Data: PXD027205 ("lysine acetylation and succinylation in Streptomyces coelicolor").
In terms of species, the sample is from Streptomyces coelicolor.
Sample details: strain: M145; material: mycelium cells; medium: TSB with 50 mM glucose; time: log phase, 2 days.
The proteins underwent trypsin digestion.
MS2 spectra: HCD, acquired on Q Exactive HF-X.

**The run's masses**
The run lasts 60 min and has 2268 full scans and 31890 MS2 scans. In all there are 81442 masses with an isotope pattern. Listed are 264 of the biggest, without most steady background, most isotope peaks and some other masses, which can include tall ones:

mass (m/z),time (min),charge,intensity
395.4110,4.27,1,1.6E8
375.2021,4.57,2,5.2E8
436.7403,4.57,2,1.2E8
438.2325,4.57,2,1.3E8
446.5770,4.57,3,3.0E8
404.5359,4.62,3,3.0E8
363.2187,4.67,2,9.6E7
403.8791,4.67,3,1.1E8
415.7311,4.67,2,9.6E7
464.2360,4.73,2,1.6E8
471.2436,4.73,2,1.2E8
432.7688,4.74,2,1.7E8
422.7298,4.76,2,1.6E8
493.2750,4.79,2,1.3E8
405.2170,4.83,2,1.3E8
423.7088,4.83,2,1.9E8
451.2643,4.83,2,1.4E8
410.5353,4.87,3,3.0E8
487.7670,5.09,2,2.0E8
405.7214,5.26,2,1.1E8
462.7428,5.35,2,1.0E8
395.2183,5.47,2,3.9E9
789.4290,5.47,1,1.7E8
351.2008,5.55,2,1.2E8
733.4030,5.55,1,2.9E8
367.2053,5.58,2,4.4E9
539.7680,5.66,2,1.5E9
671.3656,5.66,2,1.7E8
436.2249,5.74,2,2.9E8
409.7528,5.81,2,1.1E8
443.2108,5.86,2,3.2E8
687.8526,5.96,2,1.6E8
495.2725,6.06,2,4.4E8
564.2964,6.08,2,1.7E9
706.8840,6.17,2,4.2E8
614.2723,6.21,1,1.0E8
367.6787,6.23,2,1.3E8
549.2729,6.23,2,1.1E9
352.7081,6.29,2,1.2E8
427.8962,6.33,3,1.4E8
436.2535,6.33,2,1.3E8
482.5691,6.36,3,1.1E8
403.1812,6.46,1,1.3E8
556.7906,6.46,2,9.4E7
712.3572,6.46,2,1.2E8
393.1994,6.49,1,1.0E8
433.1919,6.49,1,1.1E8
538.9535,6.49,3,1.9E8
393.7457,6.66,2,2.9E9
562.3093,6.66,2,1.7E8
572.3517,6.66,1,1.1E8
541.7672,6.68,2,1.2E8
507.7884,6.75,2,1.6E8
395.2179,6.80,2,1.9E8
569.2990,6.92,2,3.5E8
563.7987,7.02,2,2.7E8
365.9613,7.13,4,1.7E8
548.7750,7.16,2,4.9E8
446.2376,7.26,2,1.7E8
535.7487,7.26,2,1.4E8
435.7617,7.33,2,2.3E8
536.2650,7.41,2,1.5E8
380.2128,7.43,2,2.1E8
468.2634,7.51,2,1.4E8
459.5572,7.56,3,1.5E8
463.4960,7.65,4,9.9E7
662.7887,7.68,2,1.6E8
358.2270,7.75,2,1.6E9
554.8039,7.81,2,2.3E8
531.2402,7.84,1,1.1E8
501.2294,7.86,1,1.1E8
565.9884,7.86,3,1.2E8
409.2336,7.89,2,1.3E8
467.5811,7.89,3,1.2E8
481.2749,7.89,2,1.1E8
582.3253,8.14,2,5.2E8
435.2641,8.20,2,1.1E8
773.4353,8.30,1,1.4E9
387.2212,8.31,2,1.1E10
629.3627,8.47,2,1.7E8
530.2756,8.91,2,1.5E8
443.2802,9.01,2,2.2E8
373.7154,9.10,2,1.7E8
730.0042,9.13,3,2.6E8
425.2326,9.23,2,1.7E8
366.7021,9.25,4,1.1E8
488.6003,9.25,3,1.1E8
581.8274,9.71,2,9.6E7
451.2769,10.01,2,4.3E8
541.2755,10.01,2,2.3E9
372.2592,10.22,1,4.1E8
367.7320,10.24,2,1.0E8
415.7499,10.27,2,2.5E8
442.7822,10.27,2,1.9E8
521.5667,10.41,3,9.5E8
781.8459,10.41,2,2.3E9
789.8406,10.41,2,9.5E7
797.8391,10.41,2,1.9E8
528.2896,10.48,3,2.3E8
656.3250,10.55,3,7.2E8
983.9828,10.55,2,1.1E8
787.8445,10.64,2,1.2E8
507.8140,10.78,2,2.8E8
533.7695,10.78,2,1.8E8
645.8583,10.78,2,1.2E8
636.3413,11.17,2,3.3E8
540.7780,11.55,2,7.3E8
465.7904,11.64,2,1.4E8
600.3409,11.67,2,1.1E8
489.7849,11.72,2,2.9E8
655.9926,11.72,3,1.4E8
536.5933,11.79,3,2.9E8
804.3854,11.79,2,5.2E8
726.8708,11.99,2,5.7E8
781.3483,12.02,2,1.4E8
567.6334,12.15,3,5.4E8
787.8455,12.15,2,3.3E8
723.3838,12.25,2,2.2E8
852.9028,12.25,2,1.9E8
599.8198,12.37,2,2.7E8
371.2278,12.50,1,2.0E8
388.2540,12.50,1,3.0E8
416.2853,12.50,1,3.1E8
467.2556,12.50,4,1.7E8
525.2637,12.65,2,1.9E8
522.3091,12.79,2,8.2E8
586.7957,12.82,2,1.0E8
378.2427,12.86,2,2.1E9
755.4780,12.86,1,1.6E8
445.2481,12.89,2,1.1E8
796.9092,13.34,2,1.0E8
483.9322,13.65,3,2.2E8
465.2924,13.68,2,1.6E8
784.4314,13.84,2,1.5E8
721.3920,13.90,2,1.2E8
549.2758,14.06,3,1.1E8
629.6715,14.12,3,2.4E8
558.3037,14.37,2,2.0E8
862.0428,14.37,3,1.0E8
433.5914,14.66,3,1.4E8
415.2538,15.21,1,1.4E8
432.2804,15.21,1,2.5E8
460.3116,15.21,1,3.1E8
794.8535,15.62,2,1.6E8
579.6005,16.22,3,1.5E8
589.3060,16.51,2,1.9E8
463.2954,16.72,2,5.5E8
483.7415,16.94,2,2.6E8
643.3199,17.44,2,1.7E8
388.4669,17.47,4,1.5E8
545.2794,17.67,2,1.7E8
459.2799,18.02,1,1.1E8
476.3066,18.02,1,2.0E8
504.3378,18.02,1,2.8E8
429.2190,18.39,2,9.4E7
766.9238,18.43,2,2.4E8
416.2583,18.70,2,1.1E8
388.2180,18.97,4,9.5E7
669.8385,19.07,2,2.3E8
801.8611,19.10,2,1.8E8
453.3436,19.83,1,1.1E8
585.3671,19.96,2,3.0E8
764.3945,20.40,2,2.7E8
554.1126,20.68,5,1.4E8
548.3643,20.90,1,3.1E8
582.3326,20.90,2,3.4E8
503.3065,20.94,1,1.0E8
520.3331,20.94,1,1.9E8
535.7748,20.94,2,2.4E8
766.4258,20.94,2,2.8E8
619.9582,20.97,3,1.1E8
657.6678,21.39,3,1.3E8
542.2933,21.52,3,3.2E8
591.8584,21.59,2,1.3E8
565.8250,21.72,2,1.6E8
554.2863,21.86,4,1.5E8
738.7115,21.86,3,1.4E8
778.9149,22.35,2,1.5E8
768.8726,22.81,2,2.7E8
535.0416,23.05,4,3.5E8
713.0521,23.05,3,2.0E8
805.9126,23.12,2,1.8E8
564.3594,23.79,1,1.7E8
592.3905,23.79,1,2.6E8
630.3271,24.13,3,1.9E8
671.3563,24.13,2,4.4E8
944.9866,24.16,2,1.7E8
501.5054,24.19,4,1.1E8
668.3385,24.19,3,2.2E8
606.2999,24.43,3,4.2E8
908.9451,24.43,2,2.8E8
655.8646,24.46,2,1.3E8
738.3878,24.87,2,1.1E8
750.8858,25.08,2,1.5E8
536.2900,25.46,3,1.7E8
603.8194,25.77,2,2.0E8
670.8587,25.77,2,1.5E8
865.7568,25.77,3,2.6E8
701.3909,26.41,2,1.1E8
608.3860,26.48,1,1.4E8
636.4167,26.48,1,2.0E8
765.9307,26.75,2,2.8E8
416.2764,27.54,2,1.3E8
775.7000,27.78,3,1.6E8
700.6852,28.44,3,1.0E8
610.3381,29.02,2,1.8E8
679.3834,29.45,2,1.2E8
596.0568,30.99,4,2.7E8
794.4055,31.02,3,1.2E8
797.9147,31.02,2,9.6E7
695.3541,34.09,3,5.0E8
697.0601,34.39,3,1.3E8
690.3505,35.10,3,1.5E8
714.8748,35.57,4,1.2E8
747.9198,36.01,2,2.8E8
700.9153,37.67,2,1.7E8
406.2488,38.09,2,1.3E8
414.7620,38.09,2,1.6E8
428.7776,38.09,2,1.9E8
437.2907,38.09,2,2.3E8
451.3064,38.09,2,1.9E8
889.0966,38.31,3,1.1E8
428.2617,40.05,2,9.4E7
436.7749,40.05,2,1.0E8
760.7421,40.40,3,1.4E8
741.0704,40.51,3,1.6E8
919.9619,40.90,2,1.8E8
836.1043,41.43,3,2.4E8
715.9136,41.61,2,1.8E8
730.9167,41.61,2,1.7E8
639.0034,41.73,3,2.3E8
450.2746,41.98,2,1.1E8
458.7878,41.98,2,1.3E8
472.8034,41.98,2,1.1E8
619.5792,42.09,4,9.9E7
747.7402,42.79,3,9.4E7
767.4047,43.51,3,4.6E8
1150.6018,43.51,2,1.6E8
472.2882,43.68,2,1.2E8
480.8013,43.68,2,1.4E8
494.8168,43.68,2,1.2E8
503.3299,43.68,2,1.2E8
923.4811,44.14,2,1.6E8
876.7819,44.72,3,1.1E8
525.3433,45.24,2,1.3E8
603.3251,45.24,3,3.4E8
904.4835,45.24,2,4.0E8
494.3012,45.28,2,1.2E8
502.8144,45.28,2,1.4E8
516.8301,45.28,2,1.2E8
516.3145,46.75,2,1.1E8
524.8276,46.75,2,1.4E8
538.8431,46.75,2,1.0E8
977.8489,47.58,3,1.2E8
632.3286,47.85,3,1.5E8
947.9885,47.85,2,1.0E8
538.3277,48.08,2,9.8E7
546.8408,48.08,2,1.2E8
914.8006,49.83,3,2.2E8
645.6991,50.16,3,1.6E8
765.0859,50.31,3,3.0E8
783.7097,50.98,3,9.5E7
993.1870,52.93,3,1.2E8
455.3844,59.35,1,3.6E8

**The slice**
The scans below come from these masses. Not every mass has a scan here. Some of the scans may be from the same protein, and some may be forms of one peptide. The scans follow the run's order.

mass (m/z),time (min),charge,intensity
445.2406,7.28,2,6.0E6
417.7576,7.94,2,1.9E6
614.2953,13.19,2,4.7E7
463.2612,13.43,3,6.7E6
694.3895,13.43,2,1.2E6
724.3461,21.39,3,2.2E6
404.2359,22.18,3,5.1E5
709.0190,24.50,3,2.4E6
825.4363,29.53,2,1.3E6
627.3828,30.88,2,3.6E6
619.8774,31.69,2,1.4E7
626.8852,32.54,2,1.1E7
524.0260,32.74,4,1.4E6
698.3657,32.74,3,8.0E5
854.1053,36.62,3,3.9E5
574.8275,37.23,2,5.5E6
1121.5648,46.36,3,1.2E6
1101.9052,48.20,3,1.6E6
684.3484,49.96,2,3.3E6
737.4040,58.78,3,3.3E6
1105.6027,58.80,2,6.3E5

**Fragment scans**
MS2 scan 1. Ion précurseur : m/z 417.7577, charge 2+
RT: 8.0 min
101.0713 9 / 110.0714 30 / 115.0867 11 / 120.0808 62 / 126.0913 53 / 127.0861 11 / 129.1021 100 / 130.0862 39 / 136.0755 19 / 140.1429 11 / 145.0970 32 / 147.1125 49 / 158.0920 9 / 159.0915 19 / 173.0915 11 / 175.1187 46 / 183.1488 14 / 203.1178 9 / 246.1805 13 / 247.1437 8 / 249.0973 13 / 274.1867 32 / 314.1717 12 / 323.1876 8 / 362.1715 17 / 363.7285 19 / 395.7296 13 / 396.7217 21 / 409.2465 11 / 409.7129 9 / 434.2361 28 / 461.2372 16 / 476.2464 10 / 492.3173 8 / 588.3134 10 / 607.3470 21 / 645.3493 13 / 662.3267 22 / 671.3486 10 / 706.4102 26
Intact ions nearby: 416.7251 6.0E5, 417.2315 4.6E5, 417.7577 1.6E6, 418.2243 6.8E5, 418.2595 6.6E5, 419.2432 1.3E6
Fragment annotation:
ion	m/z
y1	147.11
y2	246.18
y4	492.32
y5	607.35
y6	706.41
y1-18	129.10
y1-17	130.09
precursor-17^2	409.25
internal-VDV	314.17
internal-DVF	362.17
internal-VDVF	461.24
F immonium	120.08
Hits:
* KVDVFVK (confidence 99%)

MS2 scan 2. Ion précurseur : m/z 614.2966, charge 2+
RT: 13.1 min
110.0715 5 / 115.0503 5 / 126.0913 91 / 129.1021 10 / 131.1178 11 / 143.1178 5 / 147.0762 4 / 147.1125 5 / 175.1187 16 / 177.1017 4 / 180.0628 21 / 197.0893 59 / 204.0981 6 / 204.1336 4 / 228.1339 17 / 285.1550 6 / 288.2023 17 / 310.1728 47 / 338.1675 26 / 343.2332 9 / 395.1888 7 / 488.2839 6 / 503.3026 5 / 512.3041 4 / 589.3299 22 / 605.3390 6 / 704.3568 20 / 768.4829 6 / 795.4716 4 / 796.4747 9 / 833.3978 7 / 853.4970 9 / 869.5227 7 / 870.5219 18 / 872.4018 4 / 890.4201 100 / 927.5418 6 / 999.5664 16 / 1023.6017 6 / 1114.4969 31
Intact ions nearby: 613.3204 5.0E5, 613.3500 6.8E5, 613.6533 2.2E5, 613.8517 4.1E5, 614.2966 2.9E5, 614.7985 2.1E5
Fragment annotation: none
Hits: unknown

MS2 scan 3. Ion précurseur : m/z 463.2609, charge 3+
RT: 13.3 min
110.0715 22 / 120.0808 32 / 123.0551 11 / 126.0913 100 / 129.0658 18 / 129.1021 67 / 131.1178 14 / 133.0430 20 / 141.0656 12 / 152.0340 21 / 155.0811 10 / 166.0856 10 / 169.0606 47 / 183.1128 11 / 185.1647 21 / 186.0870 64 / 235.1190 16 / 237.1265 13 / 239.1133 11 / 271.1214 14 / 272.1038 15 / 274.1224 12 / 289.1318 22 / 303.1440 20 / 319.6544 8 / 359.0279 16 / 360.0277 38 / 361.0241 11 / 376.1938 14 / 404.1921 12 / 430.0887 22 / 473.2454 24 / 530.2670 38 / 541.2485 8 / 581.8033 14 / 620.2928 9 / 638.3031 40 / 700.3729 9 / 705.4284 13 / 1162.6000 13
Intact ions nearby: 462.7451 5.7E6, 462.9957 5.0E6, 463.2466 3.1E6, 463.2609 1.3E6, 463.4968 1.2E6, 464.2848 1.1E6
Fragment annotation:
ion	m/z
y4	376.19
y5	473.25
y5^2	237.13
y6	530.27
y7	700.37
F immonium	120.08
K(ac)-17 immonium	126.09
Hits:
* KVDVFVK(+42.01)GPGSGR (confidence 90%)

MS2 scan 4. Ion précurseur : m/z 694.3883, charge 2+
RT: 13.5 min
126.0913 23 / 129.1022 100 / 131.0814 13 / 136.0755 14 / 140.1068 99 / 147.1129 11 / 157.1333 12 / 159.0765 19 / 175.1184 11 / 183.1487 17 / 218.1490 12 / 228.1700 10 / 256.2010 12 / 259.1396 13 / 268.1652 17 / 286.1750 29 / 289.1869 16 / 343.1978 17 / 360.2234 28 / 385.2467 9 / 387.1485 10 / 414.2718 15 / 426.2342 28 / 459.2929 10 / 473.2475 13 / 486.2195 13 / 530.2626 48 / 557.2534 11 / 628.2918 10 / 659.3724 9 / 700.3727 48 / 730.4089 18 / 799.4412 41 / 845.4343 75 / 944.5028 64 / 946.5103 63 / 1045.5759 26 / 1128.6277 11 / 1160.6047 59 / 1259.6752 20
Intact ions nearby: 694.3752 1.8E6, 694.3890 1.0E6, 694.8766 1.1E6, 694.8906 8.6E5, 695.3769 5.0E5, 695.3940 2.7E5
Same neutral mass as scan 3, at another charge and at about the same time. Shared peaks include scan 3's y5, y6 and y7.
Fragment annotation:
ion	m/z
y1	175.12
y5	473.25
y6	530.26
y7	700.37
y8	799.44
y9	946.51
y10	1045.58
y11	1160.60
y12	1259.68
b2	228.17
b3	343.20
K(ac)-17 immonium	126.09
Hits:
* KVDVFVK(+42.01)GPGSGR (confidence 99%)

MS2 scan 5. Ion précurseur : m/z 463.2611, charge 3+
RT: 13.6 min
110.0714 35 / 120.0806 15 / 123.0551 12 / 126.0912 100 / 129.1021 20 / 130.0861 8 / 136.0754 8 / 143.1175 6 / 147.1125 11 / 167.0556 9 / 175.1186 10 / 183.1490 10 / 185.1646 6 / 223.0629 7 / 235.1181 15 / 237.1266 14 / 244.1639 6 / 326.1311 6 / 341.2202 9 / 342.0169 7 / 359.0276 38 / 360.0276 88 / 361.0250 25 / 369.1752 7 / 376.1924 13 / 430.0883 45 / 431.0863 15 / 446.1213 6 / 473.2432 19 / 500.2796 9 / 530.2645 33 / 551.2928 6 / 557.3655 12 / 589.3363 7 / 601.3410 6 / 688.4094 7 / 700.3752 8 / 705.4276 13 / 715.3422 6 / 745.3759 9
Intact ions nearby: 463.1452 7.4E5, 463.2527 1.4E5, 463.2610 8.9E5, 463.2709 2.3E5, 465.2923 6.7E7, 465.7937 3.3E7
The same neutral mass as scan 4, in a different charge state and at about the same time. Recurring here: that scan's y1, y5, y6 and y7.
Fragment annotation:
ion	m/z
y1	175.12
y4	376.19
y5	473.24
y5^2	237.13
y6	530.26
y7	700.38
b5	589.34
b6	688.41
F immonium	120.08
K(ac)-17 immonium	126.09
K(ac) immonium	143.12
Hits:
* KVDVFVK(+42.01)GPGSGR (confidence 99%)

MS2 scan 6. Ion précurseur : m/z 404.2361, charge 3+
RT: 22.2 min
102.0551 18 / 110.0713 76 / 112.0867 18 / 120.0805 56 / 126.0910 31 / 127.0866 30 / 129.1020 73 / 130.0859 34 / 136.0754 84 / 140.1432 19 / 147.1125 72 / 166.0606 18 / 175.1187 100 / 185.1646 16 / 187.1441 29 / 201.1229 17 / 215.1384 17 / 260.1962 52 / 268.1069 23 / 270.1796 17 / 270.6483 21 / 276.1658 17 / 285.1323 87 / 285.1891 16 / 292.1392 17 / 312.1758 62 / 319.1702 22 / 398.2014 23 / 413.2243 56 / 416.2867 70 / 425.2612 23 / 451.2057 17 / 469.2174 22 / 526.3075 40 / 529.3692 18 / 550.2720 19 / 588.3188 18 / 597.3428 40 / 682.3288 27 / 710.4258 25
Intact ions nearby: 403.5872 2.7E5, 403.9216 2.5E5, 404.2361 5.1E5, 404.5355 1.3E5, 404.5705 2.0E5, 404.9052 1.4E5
Fragment annotation:
ion	m/z
y1	147.11
y2	260.20
y4	416.29
y5	529.37
b2	285.13
b4	469.22
b6	682.33
y1-18	129.10
y1-17	130.09
b4-18	451.21
b5-18	550.27
internal-LGV	270.18
internal-PSVN	398.20
H immonium	110.07
F immonium	120.08
Hits:
* FHPSVNLGVIK (confidence 95%)

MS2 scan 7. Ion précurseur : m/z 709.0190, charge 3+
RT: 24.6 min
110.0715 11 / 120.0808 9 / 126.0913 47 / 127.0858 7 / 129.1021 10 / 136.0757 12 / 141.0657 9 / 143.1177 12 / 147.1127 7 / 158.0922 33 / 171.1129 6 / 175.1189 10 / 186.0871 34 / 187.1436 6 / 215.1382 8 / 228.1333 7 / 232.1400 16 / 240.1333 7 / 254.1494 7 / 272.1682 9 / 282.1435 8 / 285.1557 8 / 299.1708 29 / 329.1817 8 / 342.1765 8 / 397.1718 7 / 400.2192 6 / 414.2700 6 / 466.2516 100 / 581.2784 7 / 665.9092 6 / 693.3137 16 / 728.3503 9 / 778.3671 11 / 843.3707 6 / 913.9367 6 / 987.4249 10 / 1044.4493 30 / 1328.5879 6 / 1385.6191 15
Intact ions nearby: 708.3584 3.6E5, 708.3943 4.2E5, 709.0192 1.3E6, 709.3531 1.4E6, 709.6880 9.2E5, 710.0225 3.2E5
Fragment annotation:
ion	m/z
y1	175.12
y2	232.14
y4	466.25
y5	581.28
y6	728.35
y7	843.37
y9	987.42
y10	1044.45
y13	1328.59
y14	1385.62
y14^2	693.31
y16^2	778.37
y19^2	913.94
b2	186.09
b3	299.17
b4	400.22
b3-17	282.14
a2	158.09
internal-GL	171.11
internal-LT-28	187.14
internal-LT	215.14
internal-GK(+42.01)	228.13
internal-GGK(+42.01)	285.16
internal-TGLG	329.18
internal-GGGK(+42.01)	342.18
H immonium	110.07
F immonium	120.08
K(ac)-17 immonium	126.09
K(ac) immonium	143.12
Hits:
* NALTGLGIGGGK(+42.01)GGSDFDPHGR (confidence 99%)

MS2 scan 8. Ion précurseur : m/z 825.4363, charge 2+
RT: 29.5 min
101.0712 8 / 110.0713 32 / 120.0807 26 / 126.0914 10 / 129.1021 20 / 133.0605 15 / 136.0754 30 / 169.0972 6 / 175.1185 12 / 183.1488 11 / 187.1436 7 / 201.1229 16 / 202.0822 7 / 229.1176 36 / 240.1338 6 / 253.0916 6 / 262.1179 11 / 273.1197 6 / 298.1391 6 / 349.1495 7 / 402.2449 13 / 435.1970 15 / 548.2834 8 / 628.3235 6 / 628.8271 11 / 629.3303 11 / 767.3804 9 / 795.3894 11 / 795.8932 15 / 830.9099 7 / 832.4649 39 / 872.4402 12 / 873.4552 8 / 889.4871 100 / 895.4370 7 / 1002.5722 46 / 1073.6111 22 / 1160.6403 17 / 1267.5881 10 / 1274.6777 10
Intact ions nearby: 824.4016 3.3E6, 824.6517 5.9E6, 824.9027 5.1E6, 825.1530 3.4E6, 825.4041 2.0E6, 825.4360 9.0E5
Fragment annotation:
ion	m/z
y1	175.12
y4	402.24
y7	832.46
y8	889.49
y9	1002.57
y10	1073.61
y11	1160.64
y12	1274.68
b2	229.12
y12-17^2	629.33
y14-17^2	767.38
a2	201.12
internal-NS	202.08
internal-FN	262.12
internal-NSA	273.12
internal-FNS	349.15
F immonium	120.08
K(ac)-17 immonium	126.09
Y immonium	136.08
Hits:
* VEFNSALGPYK(+42.01)GGLR (confidence 99%)

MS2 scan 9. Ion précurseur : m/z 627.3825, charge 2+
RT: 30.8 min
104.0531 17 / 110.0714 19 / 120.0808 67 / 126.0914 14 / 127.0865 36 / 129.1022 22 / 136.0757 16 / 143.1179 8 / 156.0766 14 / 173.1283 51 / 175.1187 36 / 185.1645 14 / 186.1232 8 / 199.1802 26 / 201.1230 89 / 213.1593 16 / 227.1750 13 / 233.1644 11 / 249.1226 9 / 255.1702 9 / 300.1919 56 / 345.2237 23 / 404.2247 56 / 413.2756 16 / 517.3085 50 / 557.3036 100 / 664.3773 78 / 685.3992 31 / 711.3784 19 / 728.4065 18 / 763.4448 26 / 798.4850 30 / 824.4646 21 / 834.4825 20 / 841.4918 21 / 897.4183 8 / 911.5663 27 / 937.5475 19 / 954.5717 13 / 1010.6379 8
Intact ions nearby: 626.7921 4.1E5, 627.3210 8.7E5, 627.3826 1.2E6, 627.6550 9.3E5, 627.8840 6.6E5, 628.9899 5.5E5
Fragment annotation:
ion	m/z
y1	175.12
y3	345.22
y5	557.30
y6	728.41
y7	841.49
y8	954.57
b2	201.12
b3	300.19
b4	413.28
y6-17	711.38
y7-17	824.46
y8-17	937.55
a2	173.13
internal-LV-28	185.16
internal-LL-28	199.18
internal-LV	213.16
internal-LL	227.18
Hits:
* SLVLLK(+43.01)PDAVR (confidence 90%)

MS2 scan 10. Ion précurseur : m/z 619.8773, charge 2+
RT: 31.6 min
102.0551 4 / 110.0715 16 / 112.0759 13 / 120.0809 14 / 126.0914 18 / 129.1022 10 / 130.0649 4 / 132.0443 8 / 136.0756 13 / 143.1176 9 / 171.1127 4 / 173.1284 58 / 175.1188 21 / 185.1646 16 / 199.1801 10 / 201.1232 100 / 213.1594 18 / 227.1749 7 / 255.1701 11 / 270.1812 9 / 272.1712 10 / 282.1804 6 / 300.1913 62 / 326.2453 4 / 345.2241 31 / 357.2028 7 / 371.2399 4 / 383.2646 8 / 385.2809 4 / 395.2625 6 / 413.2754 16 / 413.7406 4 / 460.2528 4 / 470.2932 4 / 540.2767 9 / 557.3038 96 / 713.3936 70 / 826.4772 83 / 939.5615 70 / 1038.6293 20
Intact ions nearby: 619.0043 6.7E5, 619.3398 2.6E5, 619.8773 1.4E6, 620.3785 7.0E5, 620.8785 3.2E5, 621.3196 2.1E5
Compared with scan 9, the neutral mass is about 15.01 Da lighter. Recurring here: scan 9's b2, b3, b4, y1, y3 and y5. Shifted by that mass: that scan's y6 to 713.39, y7 to 826.48, y8 to 939.56.
Fragment annotation:
ion	m/z
y1	175.12
y3	345.22
y4	460.25
y5	557.30
y6	713.39
y6^2	357.20
y7	826.48
y7^2	413.74
y8	939.56
y9	1038.63
b2	201.12
b3	300.19
b4	413.28
y5-17	540.28
b3-18	282.18
b4-18	395.26
a2	173.13
a4	385.28
internal-AV-28	143.12
internal-AV	171.11
internal-LV-28	185.16
internal-LL-28	199.18
internal-LV	213.16
internal-LL	227.17
internal-LK(+27.99)	270.18
internal-LVL	326.25
internal-LLK(+27.99)	383.26
Hits:
* SLVLLK(+27.99)PDAVR (confidence 90%)

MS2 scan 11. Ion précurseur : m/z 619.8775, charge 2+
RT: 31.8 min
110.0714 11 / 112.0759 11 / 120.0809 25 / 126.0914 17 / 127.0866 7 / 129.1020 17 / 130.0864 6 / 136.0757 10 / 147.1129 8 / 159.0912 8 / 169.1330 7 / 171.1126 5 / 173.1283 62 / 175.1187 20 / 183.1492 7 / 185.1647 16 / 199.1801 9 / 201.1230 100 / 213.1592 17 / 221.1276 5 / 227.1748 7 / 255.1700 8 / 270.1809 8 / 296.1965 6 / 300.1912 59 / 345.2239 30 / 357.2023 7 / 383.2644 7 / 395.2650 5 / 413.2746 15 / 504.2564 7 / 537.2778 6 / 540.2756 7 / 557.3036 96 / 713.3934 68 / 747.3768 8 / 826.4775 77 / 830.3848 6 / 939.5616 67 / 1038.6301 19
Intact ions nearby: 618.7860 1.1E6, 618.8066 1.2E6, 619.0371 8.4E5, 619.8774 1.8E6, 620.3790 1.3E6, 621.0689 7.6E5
The same precursor as scan 10 and at about the same time. Recurring here: scan 10's y1, y3, y5, y6, y6^2, y7, y8 and y9.
Fragment annotation:
ion	m/z
y1	175.12
y3	345.22
y5	557.30
y6	713.39
y6^2	357.20
y7	826.48
y8	939.56
y9	1038.63
b2	201.12
b3	300.19
b4	413.27
y5-17	540.28
b4-18	395.27
a2	173.13
internal-AV	171.11
internal-LV-28	185.16
internal-LL-28	199.18
internal-LV	213.16
internal-LL	227.17
internal-LK(+27.99)	270.18
internal-LLK(+27.99)	383.26
Hits:
* SLVLLK(+27.99)PDAVR (confidence 90%)

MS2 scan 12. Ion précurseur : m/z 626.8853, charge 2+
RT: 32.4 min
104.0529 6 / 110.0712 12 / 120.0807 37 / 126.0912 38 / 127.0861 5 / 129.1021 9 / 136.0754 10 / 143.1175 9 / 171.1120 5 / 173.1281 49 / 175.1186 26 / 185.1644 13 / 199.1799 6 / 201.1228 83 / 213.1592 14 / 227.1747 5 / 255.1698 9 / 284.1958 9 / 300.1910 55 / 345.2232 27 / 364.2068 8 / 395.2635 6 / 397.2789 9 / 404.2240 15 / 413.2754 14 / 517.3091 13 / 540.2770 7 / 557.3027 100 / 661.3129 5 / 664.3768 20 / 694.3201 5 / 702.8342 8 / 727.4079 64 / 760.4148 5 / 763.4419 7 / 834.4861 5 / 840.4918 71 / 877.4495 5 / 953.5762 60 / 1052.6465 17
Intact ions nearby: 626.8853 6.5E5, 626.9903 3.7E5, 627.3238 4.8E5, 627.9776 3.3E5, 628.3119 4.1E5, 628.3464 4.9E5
Against scan 9, the neutral mass is about 0.99 Da lighter. Recurring here: scan 9's b2, b3, b4, y1, y3 and y5. Shifted by that mass: that scan's y6 to 727.41, y7 to 840.49, y8 to 953.58.
Fragment annotation:
ion	m/z
y1	175.12
y3	345.22
y5	557.30
y6	727.41
y6^2	364.21
y7	840.49
y8	953.58
y9	1052.65
b2	201.12
b3	300.19
b4	413.28
y5-17	540.28
b4-18	395.26
a2	173.13
internal-AV	171.11
internal-LV-28	185.16
internal-LL-28	199.18
internal-LV	213.16
internal-LL	227.17
internal-LK(+42.01)	284.20
internal-LLK(+42.01)	397.28
K(ac)-17 immonium	126.09
K(ac) immonium	143.12
Hits:
* SLVLLK(+42.01)PDAVR (confidence 99%)

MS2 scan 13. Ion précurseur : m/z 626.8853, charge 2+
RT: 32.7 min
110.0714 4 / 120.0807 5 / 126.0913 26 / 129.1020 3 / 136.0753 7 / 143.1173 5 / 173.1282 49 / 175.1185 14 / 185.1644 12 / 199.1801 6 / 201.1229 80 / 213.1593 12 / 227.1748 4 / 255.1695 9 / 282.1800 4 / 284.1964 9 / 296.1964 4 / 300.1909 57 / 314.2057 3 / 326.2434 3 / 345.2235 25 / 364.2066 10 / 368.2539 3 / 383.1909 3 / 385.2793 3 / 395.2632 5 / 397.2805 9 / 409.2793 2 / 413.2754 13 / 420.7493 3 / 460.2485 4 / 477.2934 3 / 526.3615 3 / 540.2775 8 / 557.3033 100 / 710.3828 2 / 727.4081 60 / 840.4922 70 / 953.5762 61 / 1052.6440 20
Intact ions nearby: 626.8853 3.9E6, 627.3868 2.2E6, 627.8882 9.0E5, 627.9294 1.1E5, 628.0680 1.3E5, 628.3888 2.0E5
Same precursor as scan 12 and at about the same time. The peaks in common include scan 12's y1, y3, y5, y6, y6^2, y7, y8 and y9.
Fragment annotation:
ion	m/z
y1	175.12
y3	345.22
y4	460.25
y5	557.30
y6	727.41
y6^2	364.21
y7	840.49
y7^2	420.75
y8	953.58
y8^2	477.29
y9	1052.64
b2	201.12
b3	300.19
b4	413.28
b5	526.36
y5-17	540.28
y6-17	710.38
b3-18	282.18
b4-18	395.26
a2	173.13
a4	385.28
internal-LV-28	185.16
internal-LL-28	199.18
internal-LV	213.16
internal-LL	227.17
internal-LK(+42.01)	284.20
internal-LVL	326.24
internal-K(+42.01)PD	383.19
internal-LLK(+42.01)	397.28
K(ac)-17 immonium	126.09
K(ac) immonium	143.12
Hits:
* SLVLLK(+42.01)PDAVR (confidence 99%)

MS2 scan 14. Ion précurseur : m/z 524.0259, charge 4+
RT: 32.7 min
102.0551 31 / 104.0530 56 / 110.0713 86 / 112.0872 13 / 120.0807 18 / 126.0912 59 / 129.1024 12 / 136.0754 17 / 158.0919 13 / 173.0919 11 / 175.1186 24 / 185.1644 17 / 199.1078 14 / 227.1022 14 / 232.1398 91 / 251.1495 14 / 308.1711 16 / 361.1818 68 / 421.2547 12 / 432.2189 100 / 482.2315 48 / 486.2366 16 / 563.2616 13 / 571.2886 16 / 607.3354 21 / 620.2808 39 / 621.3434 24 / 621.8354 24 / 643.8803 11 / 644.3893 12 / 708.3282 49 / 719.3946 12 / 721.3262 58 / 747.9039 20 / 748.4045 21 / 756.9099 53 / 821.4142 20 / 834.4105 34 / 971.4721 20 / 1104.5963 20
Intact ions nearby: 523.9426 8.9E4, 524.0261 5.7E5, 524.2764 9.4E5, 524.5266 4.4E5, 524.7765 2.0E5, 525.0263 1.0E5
Fragment annotation:
ion	m/z
y1	175.12
y2	232.14
y3	361.18
y4	432.22
y5	563.26
y6	620.28
y7	721.33
y8	834.41
y9	971.47
y9^2	486.24
y10^2	571.29
y1-17	158.09
b4-18	482.23
b6-18	708.33
b7-18	821.41
b9-18	1104.60
b13-18^2	756.91
a1	102.06
internal-PE-28	199.11
internal-PE	227.10
internal-HL	251.15
internal-K(+42.01)H	308.17
internal-LK(+42.01)H	421.25
M immonium	104.05
H immonium	110.07
R-17 immonium	112.09
K(ac)-17 immonium	126.09
Hits:
* EDVRPELLK(+42.01)HLTGMAEGR (confidence 99%)

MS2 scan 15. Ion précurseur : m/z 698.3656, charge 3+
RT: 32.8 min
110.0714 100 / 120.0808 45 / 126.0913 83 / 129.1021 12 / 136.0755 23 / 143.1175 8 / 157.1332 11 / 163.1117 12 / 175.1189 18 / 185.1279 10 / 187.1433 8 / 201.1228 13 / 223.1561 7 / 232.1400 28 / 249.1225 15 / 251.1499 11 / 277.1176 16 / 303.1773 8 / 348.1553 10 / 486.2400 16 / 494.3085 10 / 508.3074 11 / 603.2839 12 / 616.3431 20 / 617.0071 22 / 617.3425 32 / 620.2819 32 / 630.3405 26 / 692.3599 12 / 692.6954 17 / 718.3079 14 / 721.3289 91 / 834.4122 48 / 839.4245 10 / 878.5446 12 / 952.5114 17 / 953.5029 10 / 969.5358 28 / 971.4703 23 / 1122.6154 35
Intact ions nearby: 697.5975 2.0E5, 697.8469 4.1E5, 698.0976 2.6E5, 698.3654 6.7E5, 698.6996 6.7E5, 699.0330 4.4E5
The same neutral mass as scan 14, at another charge and at about the same time. The peaks in common include scan 14's y1, y2, y6, y7, y8, y9 and y9^2.
Fragment annotation:
ion	m/z
y1	175.12
y2	232.14
y6	620.28
y7	721.33
y8	834.41
y9	971.47
y9^2	486.24
y16^3	617.01
b7	839.42
b8	952.51
b9	1122.62
b10^2	630.34
precursor-18^3	692.36
precursor-17^3	692.70
internal-HL-28	223.16
internal-HL	251.15
H immonium	110.07
K(ac)-17 immonium	126.09
K(ac) immonium	143.12
y16^3 isotope	617.34
Hits:
* EDVRPELLK(+42.01)HLTGMAEGR (confidence 90%)

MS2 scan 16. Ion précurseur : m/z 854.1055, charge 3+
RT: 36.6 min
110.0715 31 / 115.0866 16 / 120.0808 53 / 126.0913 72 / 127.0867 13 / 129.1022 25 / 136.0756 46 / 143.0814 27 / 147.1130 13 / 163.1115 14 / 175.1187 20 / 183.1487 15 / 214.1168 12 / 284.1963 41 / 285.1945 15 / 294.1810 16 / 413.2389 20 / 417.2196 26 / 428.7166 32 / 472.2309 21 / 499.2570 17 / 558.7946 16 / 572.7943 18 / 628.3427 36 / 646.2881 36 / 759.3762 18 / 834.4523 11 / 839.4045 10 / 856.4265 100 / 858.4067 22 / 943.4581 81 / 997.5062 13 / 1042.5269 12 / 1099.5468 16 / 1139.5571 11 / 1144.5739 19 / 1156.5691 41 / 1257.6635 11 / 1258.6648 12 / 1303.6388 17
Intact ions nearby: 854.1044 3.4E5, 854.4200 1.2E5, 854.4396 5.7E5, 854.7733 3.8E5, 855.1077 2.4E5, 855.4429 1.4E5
Fragment annotation:
ion	m/z
y1	175.12
y3	417.22
y5	646.29
y6	759.38
y7	856.43
y7^2	428.72
y8	943.46
y8^2	472.23
y9	1042.53
y10	1099.55
y11	1156.57
y12	1303.64
b2	284.20
b3	413.24
b7	834.45
b8	997.51
b8^2	499.26
b9	1144.57
b9^2	572.79
b10	1257.66
y7-17	839.40
internal-GGV	214.12
H immonium	110.07
F immonium	120.08
K(ac)-17 immonium	126.09
Y immonium	136.08
b10 isotope	1258.66
Hits:
* LK(+42.01)EVGQHYFLFGGVSPINDQNR (confidence 99%)

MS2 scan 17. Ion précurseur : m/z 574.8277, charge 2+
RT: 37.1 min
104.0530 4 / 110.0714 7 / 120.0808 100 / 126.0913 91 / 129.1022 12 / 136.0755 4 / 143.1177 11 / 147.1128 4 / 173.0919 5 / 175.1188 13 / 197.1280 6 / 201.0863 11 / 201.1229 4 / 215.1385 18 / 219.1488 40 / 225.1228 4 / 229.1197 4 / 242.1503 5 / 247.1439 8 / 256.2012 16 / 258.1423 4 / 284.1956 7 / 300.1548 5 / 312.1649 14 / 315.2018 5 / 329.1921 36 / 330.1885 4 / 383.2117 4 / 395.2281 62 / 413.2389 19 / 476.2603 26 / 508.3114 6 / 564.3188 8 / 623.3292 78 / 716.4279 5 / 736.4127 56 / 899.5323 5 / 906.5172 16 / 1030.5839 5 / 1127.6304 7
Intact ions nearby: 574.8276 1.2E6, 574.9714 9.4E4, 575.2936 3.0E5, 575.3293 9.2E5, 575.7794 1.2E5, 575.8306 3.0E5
Fragment annotation:
ion	m/z
y1	175.12
y3	329.19
y4	476.26
y5	623.33
y5^2	312.16
y6	736.41
y7	906.52
b3	413.24
b2-18	225.12
b3-18	395.23
b4-18	508.31
a2	215.14
internal-LK(+42.01)-28	256.20
internal-LK(+42.01)	284.20
F immonium	120.08
K(ac)-17 immonium	126.09
K(ac) immonium	143.12
Hits:
* ELK(+42.01)IFFPGR (confidence 99%)

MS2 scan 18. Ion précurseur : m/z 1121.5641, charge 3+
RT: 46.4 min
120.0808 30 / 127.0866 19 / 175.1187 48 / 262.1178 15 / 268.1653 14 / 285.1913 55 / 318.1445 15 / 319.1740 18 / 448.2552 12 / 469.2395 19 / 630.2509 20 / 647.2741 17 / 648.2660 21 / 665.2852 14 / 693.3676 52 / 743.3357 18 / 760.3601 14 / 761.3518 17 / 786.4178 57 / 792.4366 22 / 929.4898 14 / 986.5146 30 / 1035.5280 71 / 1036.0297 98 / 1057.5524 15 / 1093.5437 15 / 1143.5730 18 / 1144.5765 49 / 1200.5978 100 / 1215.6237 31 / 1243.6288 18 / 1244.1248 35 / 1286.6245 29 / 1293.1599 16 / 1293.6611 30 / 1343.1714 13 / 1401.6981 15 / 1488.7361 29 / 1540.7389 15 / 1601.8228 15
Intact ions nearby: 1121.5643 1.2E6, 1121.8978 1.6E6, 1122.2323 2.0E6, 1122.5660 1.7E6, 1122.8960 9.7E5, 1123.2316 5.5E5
Fragment annotation:
ion	m/z
y1	175.12
y3	319.17
y6	693.37
y7	792.44
y8	929.49
y9	986.51
y10	1057.55
y11	1144.58
y12	1215.62
y13	1401.70
y14	1488.74
y15	1601.82
y20^2	1035.53
y22^2	1143.57
y24^2	1243.63
y25^2	1293.16
b6	665.29
b3-18	318.14
b6-18	647.27
b6-17	648.27
b7-18	760.36
b7-17	761.35
internal-FN	262.12
internal-PTGNV	469.24
F immonium	120.08
y20^2 isotope	1036.03
y24^2 isotope	1244.12
y25^2 isotope	1293.66
Hits:
* STFNNTIVSITDPTGNVISWASAGHVGFK(+42.01)GSR (confidence 99%)

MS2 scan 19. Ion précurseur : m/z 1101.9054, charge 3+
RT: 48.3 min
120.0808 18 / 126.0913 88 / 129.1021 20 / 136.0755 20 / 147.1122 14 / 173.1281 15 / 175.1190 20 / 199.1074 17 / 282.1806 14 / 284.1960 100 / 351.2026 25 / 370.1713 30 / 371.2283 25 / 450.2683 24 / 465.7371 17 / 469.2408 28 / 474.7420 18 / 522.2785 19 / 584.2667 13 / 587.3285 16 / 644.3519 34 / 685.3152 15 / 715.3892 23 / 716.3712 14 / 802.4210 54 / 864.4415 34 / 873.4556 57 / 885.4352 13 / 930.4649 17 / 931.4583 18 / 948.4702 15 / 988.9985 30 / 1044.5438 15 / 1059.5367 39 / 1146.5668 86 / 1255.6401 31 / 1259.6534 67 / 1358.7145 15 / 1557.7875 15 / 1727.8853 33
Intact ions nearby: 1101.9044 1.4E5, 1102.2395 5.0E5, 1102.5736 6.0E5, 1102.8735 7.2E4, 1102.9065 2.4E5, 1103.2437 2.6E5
Fragment annotation:
ion	m/z
y1	147.11
y3	351.20
y4	450.27
y5	587.33
y6	644.35
y7	715.39
y8	802.42
y9	873.46
y10	1059.54
y11	1146.57
y12	1259.65
y13	1358.71
y17	1727.89
y17^2	864.44
b2	284.20
b3	371.23
b8	948.47
b8^2	474.74
y1-18	129.10
b8-18	930.46
b8-17	931.46
b8-18^2	465.74
b9-17	1044.54
b9-18^2	522.28
internal-PT	199.11
internal-PTGN	370.17
internal-PTGNV	469.24
F immonium	120.08
K(ac)-17 immonium	126.09
Hits:
* IK(+42.01)STFNNTIVSITDPTGNVISWASAGHVGFK (confidence 99%)

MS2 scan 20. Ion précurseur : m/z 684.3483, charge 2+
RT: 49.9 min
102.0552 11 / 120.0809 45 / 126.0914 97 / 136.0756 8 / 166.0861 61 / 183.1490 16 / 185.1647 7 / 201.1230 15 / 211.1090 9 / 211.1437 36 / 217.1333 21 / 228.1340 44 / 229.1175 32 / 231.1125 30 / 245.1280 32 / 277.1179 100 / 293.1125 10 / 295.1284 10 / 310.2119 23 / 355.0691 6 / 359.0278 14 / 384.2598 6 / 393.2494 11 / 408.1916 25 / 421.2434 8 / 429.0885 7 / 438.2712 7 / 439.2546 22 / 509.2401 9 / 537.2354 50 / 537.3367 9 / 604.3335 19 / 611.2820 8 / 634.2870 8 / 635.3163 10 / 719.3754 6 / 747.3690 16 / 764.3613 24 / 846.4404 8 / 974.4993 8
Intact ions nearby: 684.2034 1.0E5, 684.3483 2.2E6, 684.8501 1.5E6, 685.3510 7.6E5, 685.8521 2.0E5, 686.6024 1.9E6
Fragment annotation:
ion	m/z
y1	166.09
y2	295.13
y5	604.33
b2	228.13
b5	635.32
b6	764.36
b8	974.50
y2-18	277.12
b2-17	211.11
internal-PLV	310.21
internal-PFY	408.19
internal-EPLV	439.25
internal-PFYE	537.24
internal-PFYEP	634.29
internal-PFYEPL	747.37
E immonium	102.06
F immonium	120.08
K(ac)-17 immonium	126.09
Y immonium	136.08
Hits:
* GK(+42.01)PFYEPLVEF (confidence 99%)

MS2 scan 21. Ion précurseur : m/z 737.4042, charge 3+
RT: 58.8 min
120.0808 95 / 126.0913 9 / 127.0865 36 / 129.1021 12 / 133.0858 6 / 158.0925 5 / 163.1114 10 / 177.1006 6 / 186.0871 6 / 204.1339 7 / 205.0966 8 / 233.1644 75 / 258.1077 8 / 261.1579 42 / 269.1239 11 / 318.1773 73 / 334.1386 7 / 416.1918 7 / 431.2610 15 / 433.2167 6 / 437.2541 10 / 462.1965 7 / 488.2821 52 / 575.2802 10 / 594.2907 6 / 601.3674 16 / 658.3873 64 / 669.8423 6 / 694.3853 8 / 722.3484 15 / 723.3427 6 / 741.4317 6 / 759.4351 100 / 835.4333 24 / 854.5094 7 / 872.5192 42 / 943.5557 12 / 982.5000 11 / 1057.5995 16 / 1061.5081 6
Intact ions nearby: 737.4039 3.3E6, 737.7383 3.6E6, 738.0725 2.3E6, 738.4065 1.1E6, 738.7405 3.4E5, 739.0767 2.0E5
Fragment annotation:
ion	m/z
y2	204.13
y5	431.26
y6	488.28
y7	601.37
y8	658.39
y9	759.44
y10	872.52
y11	943.56
y12	1057.60
b2	261.16
b3	318.18
b5	594.29
b6	722.35
b7	835.43
b8	982.50
b11^2	669.84
y1-18	129.10
y10-18	854.51
a2	233.16
internal-NA-28	158.09
internal-GF-28	177.10
internal-NA	186.09
internal-GF	205.10
internal-EQ	258.11
internal-GFE	334.14
internal-FK(+43.01)N	433.22
internal-GFEQ	462.20
F immonium	120.08
Hits:
* FLGFEQIFK(+43.01)NALTGLGIGGGK (confidence 90%)

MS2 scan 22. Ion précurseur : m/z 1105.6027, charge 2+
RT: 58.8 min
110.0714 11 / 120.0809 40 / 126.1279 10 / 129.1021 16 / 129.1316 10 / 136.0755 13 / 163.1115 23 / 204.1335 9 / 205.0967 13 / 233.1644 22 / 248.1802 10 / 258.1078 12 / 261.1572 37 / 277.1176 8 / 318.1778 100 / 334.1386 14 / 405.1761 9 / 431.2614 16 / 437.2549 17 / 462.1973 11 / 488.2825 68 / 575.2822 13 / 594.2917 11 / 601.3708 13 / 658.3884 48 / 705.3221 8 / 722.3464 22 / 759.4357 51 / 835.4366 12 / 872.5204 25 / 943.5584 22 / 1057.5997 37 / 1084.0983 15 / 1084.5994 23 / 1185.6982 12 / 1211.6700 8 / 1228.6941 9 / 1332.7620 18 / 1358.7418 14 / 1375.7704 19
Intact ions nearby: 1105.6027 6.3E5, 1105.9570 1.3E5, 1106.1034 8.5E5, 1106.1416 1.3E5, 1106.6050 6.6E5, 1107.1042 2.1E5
Same neutral mass as scan 21, at another charge and at about the same time. The peaks in common include that scan's y5, y6, y7, y8, y9, y10, y11 and y12.
Fragment annotation:
ion	m/z
y2	204.13
y5	431.26
y6	488.28
y7	601.37
y8	658.39
y9	759.44
y10	872.52
y11	943.56
y12	1057.60
y13	1228.69
y14	1375.77
b2	261.16
b3	318.18
b5	594.29
b6	722.35
b7	835.44
y1-18	129.10
y13-17	1211.67
y14-17	1358.74
b6-17	705.32
a2	233.16
internal-GF	205.10
internal-EQ	258.11
internal-FE	277.12
internal-GFE	334.14
internal-FEQ	405.18
internal-GFEQ	462.20
F immonium	120.08
Hits:
* FLGFEQIFK(+43.01)NALTGLGIGGGK (confidence 90%)

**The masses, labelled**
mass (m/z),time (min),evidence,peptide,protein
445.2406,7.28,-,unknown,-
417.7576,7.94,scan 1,KVDVFVK,rpsK
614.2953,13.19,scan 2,unknown,-
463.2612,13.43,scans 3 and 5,KVDVFVK(+42.01)GPGSGR,rpsK
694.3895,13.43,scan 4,KVDVFVK(+42.01)GPGSGR,rpsK
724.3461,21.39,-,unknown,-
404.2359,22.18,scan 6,FHPSVNLGVIK,gdhA
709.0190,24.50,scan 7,NALTGLGIGGGK(+42.01)GGSDFDPHGR,gdhA
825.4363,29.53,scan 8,VEFNSALGPYK(+42.01)GGLR,gdhA
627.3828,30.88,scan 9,SLVLLK(+43.01)PDAVR,ndk
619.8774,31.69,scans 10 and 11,SLVLLK(+27.99)PDAVR,ndk
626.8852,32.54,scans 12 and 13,SLVLLK(+42.01)PDAVR,ndk
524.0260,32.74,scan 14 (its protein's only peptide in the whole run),EDVRPELLK(+42.01)HLTGMAEGR,Acetyltransferase (Q9L0U8) (rests on one peptide)
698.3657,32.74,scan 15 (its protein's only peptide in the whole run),EDVRPELLK(+42.01)HLTGMAEGR,Acetyltransferase (Q9L0U8) (rests on one peptide)
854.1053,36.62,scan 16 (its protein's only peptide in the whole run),LK(+42.01)EVGQHYFLFGGVSPINDQNR,cpfC (rests on one peptide)
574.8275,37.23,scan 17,ELK(+42.01)IFFPGR,ndk
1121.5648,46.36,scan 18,STFNNTIVSITDPTGNVISWASAGHVGFK(+42.01)GSR,rpsK
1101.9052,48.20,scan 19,IK(+42.01)STFNNTIVSITDPTGNVISWASAGHVGFK,rpsK
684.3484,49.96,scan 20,GK(+42.01)PFYEPLVEF,ndk
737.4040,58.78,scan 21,FLGFEQIFK(+43.01)NALTGLGIGGGK,gdhA
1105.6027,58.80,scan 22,FLGFEQIFK(+43.01)NALTGLGIGGGK,gdhA

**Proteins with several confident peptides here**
- Scans 1, 3, 4, 5, 18 and 19: 4 peptides of Small ribosomal subunit protein uS11 (rpsK, P72403). These scans cover residues 28-61 and 86-98 of its 134 residues.
- Scans 6, 7, 8, 21 and 22: 4 peptides of Glutamate dehydrogenase (gdhA, Q9L0F9). These scans cover residues 95-151 of its 461 residues.
- Scans 9, 10, 11, 12, 13, 17 and 20: 3 peptides of Nucleoside diphosphate kinase (ndk, P50589). These scans cover residues 5-15, 56-66 and 128-136 of its 137 residues.